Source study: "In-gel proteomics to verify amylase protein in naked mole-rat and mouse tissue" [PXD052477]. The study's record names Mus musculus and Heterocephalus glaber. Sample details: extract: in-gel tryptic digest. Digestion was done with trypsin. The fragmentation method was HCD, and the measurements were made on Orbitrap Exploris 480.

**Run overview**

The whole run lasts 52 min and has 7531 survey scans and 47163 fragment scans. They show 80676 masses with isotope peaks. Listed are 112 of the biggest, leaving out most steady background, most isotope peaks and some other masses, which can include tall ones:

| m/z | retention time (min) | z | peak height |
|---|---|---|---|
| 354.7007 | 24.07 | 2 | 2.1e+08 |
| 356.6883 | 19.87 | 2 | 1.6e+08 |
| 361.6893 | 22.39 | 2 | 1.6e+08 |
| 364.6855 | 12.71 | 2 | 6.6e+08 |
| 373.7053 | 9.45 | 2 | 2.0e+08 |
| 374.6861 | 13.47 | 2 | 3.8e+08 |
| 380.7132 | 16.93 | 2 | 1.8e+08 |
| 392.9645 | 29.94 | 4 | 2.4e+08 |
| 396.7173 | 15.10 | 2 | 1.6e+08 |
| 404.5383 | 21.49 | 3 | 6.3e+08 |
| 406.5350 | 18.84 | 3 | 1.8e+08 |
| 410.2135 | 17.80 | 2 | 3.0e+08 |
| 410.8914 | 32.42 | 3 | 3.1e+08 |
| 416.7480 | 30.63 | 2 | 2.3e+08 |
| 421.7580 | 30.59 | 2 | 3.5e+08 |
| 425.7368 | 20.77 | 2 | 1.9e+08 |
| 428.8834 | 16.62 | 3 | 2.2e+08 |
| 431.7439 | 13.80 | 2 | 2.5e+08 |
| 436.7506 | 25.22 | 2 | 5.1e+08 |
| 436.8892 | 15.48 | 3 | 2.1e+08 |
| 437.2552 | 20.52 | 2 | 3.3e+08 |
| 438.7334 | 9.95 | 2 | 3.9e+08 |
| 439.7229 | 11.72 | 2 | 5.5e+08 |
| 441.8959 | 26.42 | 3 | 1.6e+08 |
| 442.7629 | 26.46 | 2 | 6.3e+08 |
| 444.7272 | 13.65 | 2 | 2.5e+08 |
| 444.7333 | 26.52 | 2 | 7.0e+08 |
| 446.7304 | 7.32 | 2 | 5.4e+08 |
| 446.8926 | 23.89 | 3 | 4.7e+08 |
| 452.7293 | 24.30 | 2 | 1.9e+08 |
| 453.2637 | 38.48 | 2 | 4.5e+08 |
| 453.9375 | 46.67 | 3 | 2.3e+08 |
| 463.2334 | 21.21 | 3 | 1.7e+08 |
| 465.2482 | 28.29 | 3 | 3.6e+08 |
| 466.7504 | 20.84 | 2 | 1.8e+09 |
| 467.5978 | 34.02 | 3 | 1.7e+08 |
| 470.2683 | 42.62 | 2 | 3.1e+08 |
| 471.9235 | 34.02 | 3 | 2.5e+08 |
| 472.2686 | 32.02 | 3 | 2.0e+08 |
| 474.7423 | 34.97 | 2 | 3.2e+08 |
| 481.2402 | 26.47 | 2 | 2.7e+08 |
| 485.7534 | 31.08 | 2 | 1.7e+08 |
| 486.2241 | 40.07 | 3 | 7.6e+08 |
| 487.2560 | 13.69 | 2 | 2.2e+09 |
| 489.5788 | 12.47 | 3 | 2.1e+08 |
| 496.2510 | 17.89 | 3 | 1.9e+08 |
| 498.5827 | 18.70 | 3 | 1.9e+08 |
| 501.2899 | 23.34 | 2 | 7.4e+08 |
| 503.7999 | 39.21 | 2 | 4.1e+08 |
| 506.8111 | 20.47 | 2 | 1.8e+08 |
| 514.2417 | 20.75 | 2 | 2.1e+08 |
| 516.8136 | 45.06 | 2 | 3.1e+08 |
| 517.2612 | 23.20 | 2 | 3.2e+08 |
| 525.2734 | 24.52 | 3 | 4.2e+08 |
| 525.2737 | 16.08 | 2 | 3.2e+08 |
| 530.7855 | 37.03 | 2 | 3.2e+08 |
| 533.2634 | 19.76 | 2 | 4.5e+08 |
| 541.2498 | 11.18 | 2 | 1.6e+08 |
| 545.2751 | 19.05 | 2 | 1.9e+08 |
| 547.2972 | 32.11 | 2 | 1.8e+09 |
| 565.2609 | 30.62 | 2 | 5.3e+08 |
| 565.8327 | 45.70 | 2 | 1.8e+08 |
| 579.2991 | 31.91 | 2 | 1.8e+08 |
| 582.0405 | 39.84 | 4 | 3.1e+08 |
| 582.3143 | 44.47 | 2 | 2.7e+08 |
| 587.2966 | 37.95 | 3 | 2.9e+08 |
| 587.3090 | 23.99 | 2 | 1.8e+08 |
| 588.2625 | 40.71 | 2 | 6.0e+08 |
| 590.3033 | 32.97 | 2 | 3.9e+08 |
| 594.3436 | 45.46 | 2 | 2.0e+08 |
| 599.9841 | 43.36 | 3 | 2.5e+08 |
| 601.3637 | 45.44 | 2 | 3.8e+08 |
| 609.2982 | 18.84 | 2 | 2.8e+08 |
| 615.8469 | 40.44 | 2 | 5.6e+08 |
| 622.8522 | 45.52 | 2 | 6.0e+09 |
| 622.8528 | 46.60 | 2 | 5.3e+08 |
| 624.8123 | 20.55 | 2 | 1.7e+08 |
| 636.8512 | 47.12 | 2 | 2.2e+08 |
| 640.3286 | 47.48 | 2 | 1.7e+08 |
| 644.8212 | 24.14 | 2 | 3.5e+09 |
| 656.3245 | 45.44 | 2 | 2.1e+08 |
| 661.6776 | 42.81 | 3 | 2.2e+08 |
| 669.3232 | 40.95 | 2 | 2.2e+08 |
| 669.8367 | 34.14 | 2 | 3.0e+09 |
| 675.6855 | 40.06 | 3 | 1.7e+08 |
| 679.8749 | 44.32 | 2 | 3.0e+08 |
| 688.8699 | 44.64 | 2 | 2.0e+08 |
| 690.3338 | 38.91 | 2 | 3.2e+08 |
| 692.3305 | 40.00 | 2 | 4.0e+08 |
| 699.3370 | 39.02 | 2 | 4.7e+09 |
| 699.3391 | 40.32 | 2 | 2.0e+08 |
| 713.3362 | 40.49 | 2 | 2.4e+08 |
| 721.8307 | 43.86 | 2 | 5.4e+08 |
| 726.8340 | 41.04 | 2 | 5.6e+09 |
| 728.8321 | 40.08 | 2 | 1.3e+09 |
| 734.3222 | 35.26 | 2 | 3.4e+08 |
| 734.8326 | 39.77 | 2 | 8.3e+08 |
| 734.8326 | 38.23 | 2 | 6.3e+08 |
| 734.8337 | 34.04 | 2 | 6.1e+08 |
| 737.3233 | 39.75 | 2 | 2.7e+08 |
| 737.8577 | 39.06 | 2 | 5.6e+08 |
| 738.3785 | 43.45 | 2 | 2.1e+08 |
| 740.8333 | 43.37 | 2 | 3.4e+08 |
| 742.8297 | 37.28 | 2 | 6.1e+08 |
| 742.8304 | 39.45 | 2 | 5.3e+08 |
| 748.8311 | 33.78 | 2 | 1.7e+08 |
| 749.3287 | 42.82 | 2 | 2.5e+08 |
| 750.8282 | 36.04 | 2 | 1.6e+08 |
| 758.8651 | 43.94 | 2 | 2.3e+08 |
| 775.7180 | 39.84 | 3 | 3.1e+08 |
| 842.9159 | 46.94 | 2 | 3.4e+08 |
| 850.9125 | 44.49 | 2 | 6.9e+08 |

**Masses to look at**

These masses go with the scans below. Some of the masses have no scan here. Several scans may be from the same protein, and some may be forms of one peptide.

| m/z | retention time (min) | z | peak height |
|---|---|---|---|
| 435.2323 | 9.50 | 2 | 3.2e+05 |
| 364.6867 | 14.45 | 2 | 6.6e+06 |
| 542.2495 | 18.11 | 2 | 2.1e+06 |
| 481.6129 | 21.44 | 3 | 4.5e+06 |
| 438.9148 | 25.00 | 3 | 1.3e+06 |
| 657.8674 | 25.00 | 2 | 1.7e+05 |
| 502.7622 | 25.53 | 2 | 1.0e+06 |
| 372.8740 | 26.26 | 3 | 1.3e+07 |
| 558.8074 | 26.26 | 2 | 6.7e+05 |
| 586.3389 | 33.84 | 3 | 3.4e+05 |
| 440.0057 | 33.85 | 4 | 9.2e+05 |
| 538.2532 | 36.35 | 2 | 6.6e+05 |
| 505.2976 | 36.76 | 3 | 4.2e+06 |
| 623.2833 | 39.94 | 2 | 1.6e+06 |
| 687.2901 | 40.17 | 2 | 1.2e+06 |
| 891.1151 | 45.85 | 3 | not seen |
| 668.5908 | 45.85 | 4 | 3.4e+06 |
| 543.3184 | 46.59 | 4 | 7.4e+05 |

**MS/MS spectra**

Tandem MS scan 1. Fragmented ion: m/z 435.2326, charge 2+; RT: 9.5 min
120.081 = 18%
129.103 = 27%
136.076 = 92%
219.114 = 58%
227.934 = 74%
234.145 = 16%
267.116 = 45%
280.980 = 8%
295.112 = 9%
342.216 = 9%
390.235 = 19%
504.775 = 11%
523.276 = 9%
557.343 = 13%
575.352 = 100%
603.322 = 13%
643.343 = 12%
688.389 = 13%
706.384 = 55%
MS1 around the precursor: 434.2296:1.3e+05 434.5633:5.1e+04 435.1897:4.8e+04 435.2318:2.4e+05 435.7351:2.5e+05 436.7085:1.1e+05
Leading candidate: YMGKGVSK
Posterior probability: 99%
Other possibilities: none
Source protein: phosphopyruvate hydratase (Eno1, G5C546, Heterocephalus glaber)
Peak identities: 234.15 is y2; 390.24 is y4; 575.35 is y6; 295.11 is b2; 129.10 is y1-H2O; 557.34 is y6-H2O; 688.39 is y7-H2O; 267.12 is a2; 342.22 is internal GKGV; 136.08 is Imm-Y

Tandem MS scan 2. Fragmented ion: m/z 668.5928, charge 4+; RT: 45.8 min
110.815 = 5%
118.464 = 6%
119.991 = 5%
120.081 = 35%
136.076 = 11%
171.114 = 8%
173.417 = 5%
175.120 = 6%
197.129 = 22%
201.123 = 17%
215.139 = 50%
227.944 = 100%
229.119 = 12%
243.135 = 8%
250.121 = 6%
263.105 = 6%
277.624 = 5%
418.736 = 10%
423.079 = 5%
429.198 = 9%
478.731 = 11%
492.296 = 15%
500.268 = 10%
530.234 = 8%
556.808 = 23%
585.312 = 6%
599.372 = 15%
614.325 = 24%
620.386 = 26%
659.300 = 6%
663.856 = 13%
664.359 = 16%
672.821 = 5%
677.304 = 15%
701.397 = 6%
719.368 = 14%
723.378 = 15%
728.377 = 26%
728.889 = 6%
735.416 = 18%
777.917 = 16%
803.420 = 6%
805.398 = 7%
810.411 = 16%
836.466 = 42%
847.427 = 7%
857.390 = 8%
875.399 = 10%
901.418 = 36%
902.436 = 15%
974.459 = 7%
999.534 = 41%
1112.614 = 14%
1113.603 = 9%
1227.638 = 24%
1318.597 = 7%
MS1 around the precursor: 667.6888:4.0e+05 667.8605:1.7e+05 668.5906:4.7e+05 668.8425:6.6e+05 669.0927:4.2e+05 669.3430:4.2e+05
Leading candidate: EIFDSRGNPTVEVDLYTDKGLFR
Posterior probability: 99%
Other possibilities: none
Source protein: phosphopyruvate hydratase (Eno1, G5C546, Heterocephalus glaber)
Peak identities: 175.12 is y1; 492.30 is y4; 620.39 is y5; 735.42 is y6; 836.47 is y7; 418.74 is y7++; 999.53 is y8; 500.27 is y8++; 1112.61 is y9; 556.81 is y9++; 1227.64 is y10; 614.33 is y10++; 663.86 is y11++; 728.38 is y12++; 777.92 is y13++; 810.41 is y21+++; 243.14 is b2; 719.37 is y12-H2O++; 901.42 is b8-H2O; 215.14 is a2; 171.11 is internal GL; 201.12 is internal TV; 229.12 is internal VE; 263.11 is internal FD; 120.08 is Imm-F; 136.08 is Imm-Y; 664.36 is y11++ M+1

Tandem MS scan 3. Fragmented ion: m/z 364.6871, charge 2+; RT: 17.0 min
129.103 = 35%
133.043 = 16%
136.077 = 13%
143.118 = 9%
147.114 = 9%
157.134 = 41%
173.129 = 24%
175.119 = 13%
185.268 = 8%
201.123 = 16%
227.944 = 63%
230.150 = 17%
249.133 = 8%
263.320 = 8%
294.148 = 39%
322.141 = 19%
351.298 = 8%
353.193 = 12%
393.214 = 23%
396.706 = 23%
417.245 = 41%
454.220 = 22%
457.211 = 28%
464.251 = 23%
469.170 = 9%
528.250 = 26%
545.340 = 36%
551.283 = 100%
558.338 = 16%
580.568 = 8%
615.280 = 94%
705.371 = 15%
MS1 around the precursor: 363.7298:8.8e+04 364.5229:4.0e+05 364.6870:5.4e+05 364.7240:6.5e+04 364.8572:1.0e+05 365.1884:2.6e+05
Leading candidate: no peptide assigned

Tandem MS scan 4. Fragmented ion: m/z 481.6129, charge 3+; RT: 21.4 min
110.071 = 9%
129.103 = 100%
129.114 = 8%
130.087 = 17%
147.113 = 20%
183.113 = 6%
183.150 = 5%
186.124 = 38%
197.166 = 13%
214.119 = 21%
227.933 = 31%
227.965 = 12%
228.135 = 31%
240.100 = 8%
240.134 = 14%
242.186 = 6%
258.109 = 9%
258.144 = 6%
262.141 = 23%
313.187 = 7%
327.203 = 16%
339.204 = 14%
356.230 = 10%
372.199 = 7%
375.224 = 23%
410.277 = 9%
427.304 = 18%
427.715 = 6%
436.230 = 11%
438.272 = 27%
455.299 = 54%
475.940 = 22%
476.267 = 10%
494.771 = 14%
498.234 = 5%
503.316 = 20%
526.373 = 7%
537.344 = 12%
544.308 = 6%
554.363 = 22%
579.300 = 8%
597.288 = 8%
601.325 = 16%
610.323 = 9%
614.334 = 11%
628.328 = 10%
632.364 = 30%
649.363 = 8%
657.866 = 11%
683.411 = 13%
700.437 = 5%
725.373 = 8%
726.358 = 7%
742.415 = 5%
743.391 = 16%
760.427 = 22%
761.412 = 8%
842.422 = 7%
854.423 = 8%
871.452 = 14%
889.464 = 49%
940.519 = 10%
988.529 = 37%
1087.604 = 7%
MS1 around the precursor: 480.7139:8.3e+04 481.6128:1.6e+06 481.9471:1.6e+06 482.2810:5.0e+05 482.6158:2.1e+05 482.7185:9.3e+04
Leading candidate: KLNVVEQEKIDK
Posterior probability: 99%
Other possibilities: none
Source protein: phosphopyruvate hydratase (Eno1, G5C546, Heterocephalus glaber)
Peak identities: 147.11 is y1; 262.14 is y2; 375.22 is y3; 503.32 is y4; 632.36 is y5; 760.43 is y6; 889.46 is y7; 988.53 is y8; 494.77 is y8++; 1087.60 is y9; 544.31 is y9++; 601.33 is y10++; 657.87 is y11++; 242.19 is b2; 356.23 is b3; 455.30 is b4; 554.36 is b5; 683.41 is b6; 940.52 is b8; 129.10 is y1-H2O; 130.09 is y1-NH3; 742.42 is y6-H2O; 743.39 is y6-NH3; 372.20 is y6-NH3++; 871.45 is y7-H2O; 436.23 is y7-H2O++; 649.36 is y11-NH3++; 339.20 is b3-NH3; 438.27 is b4-NH3; 537.34 is b5-NH3; 427.30 is a4; 526.37 is a5; 475.94 is precursor-NH3+++; 186.12 is internal NV-CO; 214.12 is internal NV; 228.14 is internal LN; 240.10 is internal EQ-H2O; 240.13 is internal EK-H2O; 258.11 is internal EQ; 258.14 is internal EK; 313.19 is internal NVV; 327.20 is internal LNV

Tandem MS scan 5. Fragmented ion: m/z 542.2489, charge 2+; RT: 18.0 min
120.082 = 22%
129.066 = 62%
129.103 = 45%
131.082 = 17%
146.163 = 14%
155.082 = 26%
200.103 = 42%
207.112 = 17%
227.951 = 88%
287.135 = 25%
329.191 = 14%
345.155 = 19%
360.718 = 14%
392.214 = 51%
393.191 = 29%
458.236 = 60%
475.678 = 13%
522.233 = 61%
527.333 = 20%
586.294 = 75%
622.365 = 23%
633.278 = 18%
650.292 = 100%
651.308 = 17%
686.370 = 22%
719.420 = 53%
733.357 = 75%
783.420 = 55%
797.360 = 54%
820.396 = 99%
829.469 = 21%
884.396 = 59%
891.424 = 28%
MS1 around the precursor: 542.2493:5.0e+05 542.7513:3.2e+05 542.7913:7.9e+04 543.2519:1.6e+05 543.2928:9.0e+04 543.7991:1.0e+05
Leading candidate: GAASFQEAM(+15.99)R
Posterior probability: 99%
Other possibilities: none
Source protein: phosphopyruvate hydratase (Eno1, G5C546, Heterocephalus glaber)
Peak identities: 393.19 is y3; 522.23 is y4; 650.29 is y5; 797.36 is y6; 884.40 is y7; 129.07 is b2; 200.10 is b3; 287.14 is b4; 329.19 is y3-CH4SO; 458.24 is y4-CH4SO; 586.29 is y5-CH4SO; 820.40 is y7-CH4SO; 120.08 is Imm-F

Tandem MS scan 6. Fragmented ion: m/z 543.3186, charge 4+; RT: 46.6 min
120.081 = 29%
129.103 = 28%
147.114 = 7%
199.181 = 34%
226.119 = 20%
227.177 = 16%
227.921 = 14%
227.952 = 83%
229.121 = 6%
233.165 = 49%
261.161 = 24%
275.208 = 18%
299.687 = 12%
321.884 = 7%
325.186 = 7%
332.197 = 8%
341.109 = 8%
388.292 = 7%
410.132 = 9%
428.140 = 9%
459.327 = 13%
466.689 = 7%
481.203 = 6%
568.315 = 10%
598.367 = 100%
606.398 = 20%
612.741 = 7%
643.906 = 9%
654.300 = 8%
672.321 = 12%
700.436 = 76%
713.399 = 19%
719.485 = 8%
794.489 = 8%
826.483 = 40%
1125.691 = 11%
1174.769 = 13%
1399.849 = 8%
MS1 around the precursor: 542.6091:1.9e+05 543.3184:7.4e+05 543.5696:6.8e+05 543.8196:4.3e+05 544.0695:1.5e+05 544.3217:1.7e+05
Leading candidate: ILEDNSVPQVKDIIFAIKK
Posterior probability: 99%
Other possibilities: none
Source protein: Pyruvate dehydrogenase E1 component subunit beta (PDHB, G5BUK7, Heterocephalus glaber)
Peak identities: 147.11 is y1; 275.21 is y2; 388.29 is y3; 459.33 is y4; 606.40 is y5; 719.49 is y6; 1174.77 is y10; 1399.85 is y12; 700.44 is y12++; 227.18 is b2; 672.32 is b6; 129.10 is y1-H2O; 654.30 is b6-H2O; 199.18 is a2; 325.19 is internal VPQ; 332.20 is internal IFA; 120.08 is Imm-F

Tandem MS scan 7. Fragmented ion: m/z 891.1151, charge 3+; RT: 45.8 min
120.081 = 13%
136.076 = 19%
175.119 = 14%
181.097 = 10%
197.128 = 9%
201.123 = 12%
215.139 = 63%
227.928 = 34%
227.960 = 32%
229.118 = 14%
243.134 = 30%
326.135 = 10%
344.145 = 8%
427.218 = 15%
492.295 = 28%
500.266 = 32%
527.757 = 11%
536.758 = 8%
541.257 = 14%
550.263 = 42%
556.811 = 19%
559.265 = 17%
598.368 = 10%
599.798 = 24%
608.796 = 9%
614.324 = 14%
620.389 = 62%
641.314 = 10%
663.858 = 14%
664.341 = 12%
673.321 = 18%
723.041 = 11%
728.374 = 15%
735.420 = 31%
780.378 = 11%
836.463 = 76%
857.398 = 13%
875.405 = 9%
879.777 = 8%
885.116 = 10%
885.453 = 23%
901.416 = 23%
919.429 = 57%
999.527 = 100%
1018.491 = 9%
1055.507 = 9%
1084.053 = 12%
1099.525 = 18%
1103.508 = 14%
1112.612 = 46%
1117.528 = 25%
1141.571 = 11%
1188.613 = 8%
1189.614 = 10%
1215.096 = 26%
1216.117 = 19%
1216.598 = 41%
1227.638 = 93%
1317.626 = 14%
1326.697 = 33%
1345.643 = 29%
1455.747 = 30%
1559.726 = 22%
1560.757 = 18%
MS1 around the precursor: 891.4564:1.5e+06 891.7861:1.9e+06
The same neutral mass as scan 2, at another charge and at about the same time. Recurring here: scan 2's y8, y8++, y9, y9++, y10, y10++, y11++ and y12++.
Leading candidate: EIFDSRGNPTVEVDLYTDKGLFR
Posterior probability: 99%
Other possibilities: none
Source protein: phosphopyruvate hydratase (Eno1, G5C546, Heterocephalus glaber)
Peak identities: 175.12 is y1; 492.30 is y4; 620.39 is y5; 735.42 is y6; 836.46 is y7; 999.53 is y8; 500.27 is y8++; 1112.61 is y9; 556.81 is y9++; 1227.64 is y10; 614.32 is y10++; 1326.70 is y11; 663.86 is y11++; 1455.75 is y12; 728.37 is y12++; 1084.05 is y19++; 1141.57 is y20++; 1215.10 is y21++; 243.13 is b2; 919.43 is b8; 1117.53 is b10; 559.27 is b10++; 1216.60 is b11; 608.80 is b11++; 1345.64 is b12; 673.32 is b12++; 1559.73 is b14; 780.38 is b14++; 901.42 is b8-H2O; 1099.53 is b10-H2O; 550.26 is b10-H2O++; 599.80 is b11-H2O++; 215.14 is a2; 885.12 is precursor-H2O+++; 885.45 is precursor-NH3+++; 201.12 is internal TV; 229.12 is internal VE; 326.14 is internal EVD-H2O; 344.15 is internal EVD; 427.22 is internal PTVE; 641.31 is internal PTVEVD; 120.08 is Imm-F; 136.08 is Imm-Y

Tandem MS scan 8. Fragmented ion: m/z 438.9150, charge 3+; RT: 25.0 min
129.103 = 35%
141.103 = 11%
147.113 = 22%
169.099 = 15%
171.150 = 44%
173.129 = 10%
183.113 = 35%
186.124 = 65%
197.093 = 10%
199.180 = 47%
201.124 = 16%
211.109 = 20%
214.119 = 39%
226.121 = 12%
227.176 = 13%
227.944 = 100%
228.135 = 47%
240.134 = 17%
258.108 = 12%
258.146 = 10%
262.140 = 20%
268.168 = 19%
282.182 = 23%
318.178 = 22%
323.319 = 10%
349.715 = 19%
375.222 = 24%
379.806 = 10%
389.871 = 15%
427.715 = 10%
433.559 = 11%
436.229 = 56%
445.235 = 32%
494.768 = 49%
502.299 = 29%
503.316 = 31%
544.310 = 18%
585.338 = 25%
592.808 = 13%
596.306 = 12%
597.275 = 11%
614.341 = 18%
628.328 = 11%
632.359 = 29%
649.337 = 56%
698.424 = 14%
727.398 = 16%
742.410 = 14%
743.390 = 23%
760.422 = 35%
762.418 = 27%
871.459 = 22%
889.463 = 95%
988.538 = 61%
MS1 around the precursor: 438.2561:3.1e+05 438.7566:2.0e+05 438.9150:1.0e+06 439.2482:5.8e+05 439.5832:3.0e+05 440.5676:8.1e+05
Against scan 4, the neutral mass is about 128.09 Da lighter. Shared peaks include that scan's y3, y4, y5, y6, y7, y8, y8++ and y9++. Shifted by that mass: scan 4's b3 to 228.14 (b2 here).
Leading candidate: LNVVEQEKIDK
Posterior probability: 99%
Other possibilities: none
Source protein: phosphopyruvate hydratase (Eno1, G5C546, Heterocephalus glaber)
Peak identities: 147.11 is y1; 262.14 is y2; 375.22 is y3; 503.32 is y4; 632.36 is y5; 760.42 is y6; 889.46 is y7; 445.24 is y7++; 988.54 is y8; 494.77 is y8++; 544.31 is y9++; 228.14 is b2; 129.10 is y1-H2O; 614.34 is y5-H2O; 742.41 is y6-H2O; 743.39 is y6-NH3; 871.46 is y7-H2O; 436.23 is y7-H2O++; 592.81 is y10-NH3++; 211.11 is b2-NH3; 186.12 is internal NV-CO; 214.12 is internal NV; 240.13 is internal EK-H2O; 258.11 is internal EQ; 258.15 is internal EK
Probably mixed in: ILM(+15.99)AINGK [z=2] - 227.18 is b2; 318.18 is y3; 502.30 is y5; 649.34 is y6; 762.42 is y7

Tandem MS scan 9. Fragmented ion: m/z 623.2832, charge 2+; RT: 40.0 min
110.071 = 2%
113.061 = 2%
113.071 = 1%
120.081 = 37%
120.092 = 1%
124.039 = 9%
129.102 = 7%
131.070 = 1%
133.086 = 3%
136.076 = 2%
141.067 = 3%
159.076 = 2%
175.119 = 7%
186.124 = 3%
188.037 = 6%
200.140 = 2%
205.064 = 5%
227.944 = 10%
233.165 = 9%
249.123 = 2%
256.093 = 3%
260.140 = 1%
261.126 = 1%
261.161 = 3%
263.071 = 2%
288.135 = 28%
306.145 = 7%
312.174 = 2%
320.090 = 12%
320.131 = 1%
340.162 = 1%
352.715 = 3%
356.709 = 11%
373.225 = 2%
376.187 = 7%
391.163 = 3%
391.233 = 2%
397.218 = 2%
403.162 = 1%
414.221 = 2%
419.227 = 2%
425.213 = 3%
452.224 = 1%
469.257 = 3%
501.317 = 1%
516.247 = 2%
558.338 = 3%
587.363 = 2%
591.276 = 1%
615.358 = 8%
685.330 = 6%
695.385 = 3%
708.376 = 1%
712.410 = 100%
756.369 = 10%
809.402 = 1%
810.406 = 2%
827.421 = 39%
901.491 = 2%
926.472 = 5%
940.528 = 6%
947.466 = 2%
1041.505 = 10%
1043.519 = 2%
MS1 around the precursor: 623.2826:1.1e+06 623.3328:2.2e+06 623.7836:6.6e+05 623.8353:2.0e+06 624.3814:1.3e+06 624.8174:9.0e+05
Leading candidate: GM(+15.99)DVAASEFFR
Posterior probability: 99%
Other possibilities: none
Source protein: phosphopyruvate hydratase (Eno1, G5C546, Heterocephalus glaber)
Peak identities: 175.12 is y1; 469.26 is y3; 685.33 is y5; 756.37 is y6; 926.47 is y8; 1041.51 is y9; 205.06 is b2; 320.09 is b3; 452.22 is y3-NH3; 141.07 is b2-CH4SO; 256.09 is b3-CH4SO; 120.08 is Imm-F

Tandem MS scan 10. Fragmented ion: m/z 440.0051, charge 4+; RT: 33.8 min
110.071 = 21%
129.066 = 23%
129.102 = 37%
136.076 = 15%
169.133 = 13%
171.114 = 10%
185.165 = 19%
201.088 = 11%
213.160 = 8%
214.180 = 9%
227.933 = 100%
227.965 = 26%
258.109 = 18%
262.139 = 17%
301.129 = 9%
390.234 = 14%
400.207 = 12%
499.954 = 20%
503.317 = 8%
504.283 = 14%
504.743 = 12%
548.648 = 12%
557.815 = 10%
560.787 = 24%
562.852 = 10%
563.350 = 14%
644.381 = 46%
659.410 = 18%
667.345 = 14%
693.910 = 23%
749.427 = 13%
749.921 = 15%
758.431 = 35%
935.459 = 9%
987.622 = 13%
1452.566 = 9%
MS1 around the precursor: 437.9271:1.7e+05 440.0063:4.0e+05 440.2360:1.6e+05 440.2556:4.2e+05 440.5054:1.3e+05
Leading candidate: IGAEVYHSLKGVIKDK
Posterior probability: 99%
Other possibilities: none
Source protein: phosphopyruvate hydratase (Eno1, G5C546, Heterocephalus glaber)
Peak identities: 262.14 is y2; 390.23 is y3; 503.32 is y4; 659.41 is y6; 987.62 is y9; 562.85 is y10++; 644.38 is y11++; 693.91 is y12++; 758.43 is y13++; 548.65 is y15+++; 171.11 is b2; 129.10 is y1-H2O; 749.43 is y13-H2O++; 749.92 is y13-NH3++; 258.11 is internal GAE; 110.07 is Imm-H; 136.08 is Imm-Y

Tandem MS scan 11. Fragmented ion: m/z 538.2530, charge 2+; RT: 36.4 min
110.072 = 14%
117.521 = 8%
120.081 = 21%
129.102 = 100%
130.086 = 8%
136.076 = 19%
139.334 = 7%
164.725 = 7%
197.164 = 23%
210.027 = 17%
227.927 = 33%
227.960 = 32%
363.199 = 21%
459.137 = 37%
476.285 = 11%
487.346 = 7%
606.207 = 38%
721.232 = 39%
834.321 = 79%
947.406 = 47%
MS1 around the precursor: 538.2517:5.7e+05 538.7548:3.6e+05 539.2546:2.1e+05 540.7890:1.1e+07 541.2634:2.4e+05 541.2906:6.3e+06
Leading candidate: none found

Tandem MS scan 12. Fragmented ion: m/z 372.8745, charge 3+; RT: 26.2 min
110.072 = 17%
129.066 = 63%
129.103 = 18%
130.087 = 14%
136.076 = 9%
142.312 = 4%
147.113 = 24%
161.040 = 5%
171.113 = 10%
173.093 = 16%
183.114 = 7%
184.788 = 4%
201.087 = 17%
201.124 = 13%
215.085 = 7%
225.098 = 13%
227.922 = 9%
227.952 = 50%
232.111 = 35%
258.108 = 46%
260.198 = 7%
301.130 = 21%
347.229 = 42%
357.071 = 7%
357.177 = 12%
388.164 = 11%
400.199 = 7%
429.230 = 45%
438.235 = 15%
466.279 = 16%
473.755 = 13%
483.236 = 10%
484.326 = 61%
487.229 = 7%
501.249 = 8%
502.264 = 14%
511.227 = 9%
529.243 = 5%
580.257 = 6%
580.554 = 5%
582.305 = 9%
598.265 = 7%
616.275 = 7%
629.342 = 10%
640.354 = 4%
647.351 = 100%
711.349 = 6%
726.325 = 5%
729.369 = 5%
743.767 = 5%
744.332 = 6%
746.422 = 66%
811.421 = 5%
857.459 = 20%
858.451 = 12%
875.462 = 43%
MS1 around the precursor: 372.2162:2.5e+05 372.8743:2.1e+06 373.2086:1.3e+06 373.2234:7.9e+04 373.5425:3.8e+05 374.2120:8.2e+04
Relative to scan 10, this peptide measures about 640.39 Da lighter. Recurring here: scan 10's b2. Shifted by that mass, divided by the ion's charge: scan 10's y9 to 347.23 (y3 here), y13++ to 438.24 (y7++ here).
Leading candidate: IGAEVYHSLK
Posterior probability: 99%
Other possibilities: none
Source protein: phosphopyruvate hydratase (Eno1, G5C546, Heterocephalus glaber)
Peak identities: 147.11 is y1; 260.20 is y2; 347.23 is y3; 647.35 is y5; 746.42 is y6; 875.46 is y7; 438.24 is y7++; 473.76 is y8++; 502.26 is y9++; 171.11 is b2; 129.10 is y1-H2O; 130.09 is y1-NH3; 466.28 is y4-H2O; 629.34 is y5-H2O; 857.46 is y7-H2O; 429.23 is y7-H2O++; 129.07 is internal GA; 173.09 is internal AE-CO; 183.11 is internal SL-H2O; 201.09 is internal AE; 201.12 is internal SL; 225.10 is internal HS; 258.11 is internal GAE; 301.13 is internal YH; 357.18 is internal GAEV; 388.16 is internal YHS; 400.20 is internal VYH; 487.23 is internal VYHS; 501.25 is internal YHSL; 529.24 is internal EVYH; 110.07 is Imm-H; 136.08 is Imm-Y

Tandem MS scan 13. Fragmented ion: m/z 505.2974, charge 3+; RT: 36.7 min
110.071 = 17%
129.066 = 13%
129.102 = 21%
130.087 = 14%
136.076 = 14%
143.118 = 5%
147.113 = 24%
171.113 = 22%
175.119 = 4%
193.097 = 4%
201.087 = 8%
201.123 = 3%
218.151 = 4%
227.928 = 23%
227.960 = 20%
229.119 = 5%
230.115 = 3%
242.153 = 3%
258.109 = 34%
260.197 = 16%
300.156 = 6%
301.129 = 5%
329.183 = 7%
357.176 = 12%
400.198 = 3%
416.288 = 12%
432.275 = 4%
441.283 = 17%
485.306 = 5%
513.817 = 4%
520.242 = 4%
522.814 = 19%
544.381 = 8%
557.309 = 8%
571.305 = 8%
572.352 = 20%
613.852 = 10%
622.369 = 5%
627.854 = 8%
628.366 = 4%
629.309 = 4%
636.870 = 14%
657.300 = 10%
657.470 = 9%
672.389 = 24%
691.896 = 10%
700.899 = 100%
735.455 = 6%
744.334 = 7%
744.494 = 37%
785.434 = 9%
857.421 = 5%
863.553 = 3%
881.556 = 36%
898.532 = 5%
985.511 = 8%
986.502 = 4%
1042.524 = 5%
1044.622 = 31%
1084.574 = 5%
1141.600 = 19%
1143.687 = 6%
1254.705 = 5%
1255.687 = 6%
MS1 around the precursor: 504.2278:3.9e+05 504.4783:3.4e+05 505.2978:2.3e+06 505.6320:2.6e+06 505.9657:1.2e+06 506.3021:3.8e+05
Relative to scan 10, the neutral mass is about 243.12 Da lighter. The peaks in common include scan 10's b2. Shifted by that mass, divided by the ion's charge: that scan's y3 to 147.11 (y1 here), y4 to 260.20 (y2 here), y6 to 416.29 (y4 here), y9 to 744.49 (y7 here), y10++ to 441.28 (y8++ here).
Leading candidate: IGAEVYHSLKGVIK
Posterior probability: 99%
Other possibilities: none
Source protein: phosphopyruvate hydratase (Eno1, G5C546, Heterocephalus glaber)
Peak identities: 147.11 is y1; 260.20 is y2; 416.29 is y4; 544.38 is y5; 657.47 is y6; 744.49 is y7; 881.56 is y8; 441.28 is y8++; 1044.62 is y9; 522.81 is y9++; 1143.69 is y10; 572.35 is y10++; 636.87 is y11++; 672.39 is y12++; 700.90 is y13++; 171.11 is b2; 242.15 is b3; 857.42 is b8; 1254.71 is b12; 627.85 is b12++; 129.10 is y1-H2O; 130.09 is y1-NH3; 863.55 is y8-H2O; 432.28 is y8-H2O++; 513.82 is y9-H2O++; 1255.69 is y11-NH3; 628.37 is y11-NH3++; 691.90 is y13-H2O++; 143.12 is a2; 129.07 is internal GA; 201.09 is internal AE; 201.12 is internal SL; 229.12 is internal EV; 258.11 is internal GAE; 300.16 is internal AEV; 301.13 is internal YH; 357.18 is internal GAEV; 400.20 is internal VYH; 110.07 is Imm-H; 136.08 is Imm-Y

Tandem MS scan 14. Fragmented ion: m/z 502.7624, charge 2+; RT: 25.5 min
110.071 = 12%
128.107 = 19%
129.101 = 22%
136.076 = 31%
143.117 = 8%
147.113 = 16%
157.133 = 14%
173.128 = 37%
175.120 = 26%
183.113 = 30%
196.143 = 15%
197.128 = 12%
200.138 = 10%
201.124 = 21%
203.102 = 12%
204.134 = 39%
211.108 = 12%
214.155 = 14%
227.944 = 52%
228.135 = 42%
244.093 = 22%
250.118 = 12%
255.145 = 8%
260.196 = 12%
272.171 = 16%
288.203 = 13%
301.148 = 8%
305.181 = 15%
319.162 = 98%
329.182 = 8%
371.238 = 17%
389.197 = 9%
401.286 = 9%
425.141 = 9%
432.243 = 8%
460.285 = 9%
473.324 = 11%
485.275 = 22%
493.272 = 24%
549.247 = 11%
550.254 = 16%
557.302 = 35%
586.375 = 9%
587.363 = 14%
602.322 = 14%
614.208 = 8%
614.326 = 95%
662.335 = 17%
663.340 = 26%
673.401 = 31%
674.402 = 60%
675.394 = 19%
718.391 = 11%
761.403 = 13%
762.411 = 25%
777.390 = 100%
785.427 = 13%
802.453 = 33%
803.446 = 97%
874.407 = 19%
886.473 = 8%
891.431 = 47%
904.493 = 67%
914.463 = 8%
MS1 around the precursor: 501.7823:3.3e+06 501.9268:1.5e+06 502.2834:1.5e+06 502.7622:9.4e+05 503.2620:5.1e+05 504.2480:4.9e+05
Leading candidate: INYGGEVPR
Posterior probability: 99%
Other possibilities: none
Source protein: SEC14-like protein 4 (Sec14l4, G5APU6, Heterocephalus glaber)
Peak identities: 175.12 is y1; 272.17 is y2; 371.24 is y3; 557.30 is y5; 614.33 is y6; 777.39 is y7; 389.20 is y7++; 891.43 is y8; 228.14 is b2; 255.15 is y2-NH3; 874.41 is y8-NH3; 211.11 is b2-NH3; 200.14 is a2; 244.09 is internal GGE; 136.08 is Imm-Y

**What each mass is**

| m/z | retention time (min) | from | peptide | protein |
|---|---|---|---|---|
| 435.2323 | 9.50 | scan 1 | YMGKGVSK | Eno1 |
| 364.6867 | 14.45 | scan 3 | unknown | - |
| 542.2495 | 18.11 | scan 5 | GAASFQEAM(+15.99)R | Eno1 |
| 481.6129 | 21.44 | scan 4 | KLNVVEQEKIDK | Eno1 |
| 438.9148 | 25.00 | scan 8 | LNVVEQEKIDK | Eno1 |
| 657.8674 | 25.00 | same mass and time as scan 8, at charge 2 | LNVVEQEKIDK | Eno1 |
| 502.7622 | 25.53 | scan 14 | INYGGEVPR | Sec14l4 |
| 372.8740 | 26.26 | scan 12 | IGAEVYHSLK | Eno1 |
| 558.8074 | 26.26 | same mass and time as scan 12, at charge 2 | IGAEVYHSLK | Eno1 |
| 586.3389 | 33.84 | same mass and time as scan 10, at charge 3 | IGAEVYHSLKGVIKDK | Eno1 |
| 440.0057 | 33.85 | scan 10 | IGAEVYHSLKGVIKDK | Eno1 |
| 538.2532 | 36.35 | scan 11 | unknown | - |
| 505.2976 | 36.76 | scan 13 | IGAEVYHSLKGVIK | Eno1 |
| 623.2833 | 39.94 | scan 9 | GM(+15.99)DVAASEFFR | Eno1 |
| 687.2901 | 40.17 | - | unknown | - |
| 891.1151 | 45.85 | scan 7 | EIFDSRGNPTVEVDLYTDKGLFR | Eno1 |
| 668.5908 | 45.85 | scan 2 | EIFDSRGNPTVEVDLYTDKGLFR | Eno1 |
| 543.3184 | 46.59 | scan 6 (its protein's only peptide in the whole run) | ILEDNSVPQVKDIIFAIKK | PDHB (rests on one peptide) |

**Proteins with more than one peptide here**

- Scans 1, 2, 4, 5, 7, 8, 9, 10, 12 and 13: 9 peptides of phosphopyruvate hydratase (Eno1, G5C546, Heterocephalus glaber). These scans cover residues 10-32, 57-64, 81-92, 174-199 and 243-253 of its 434 residues.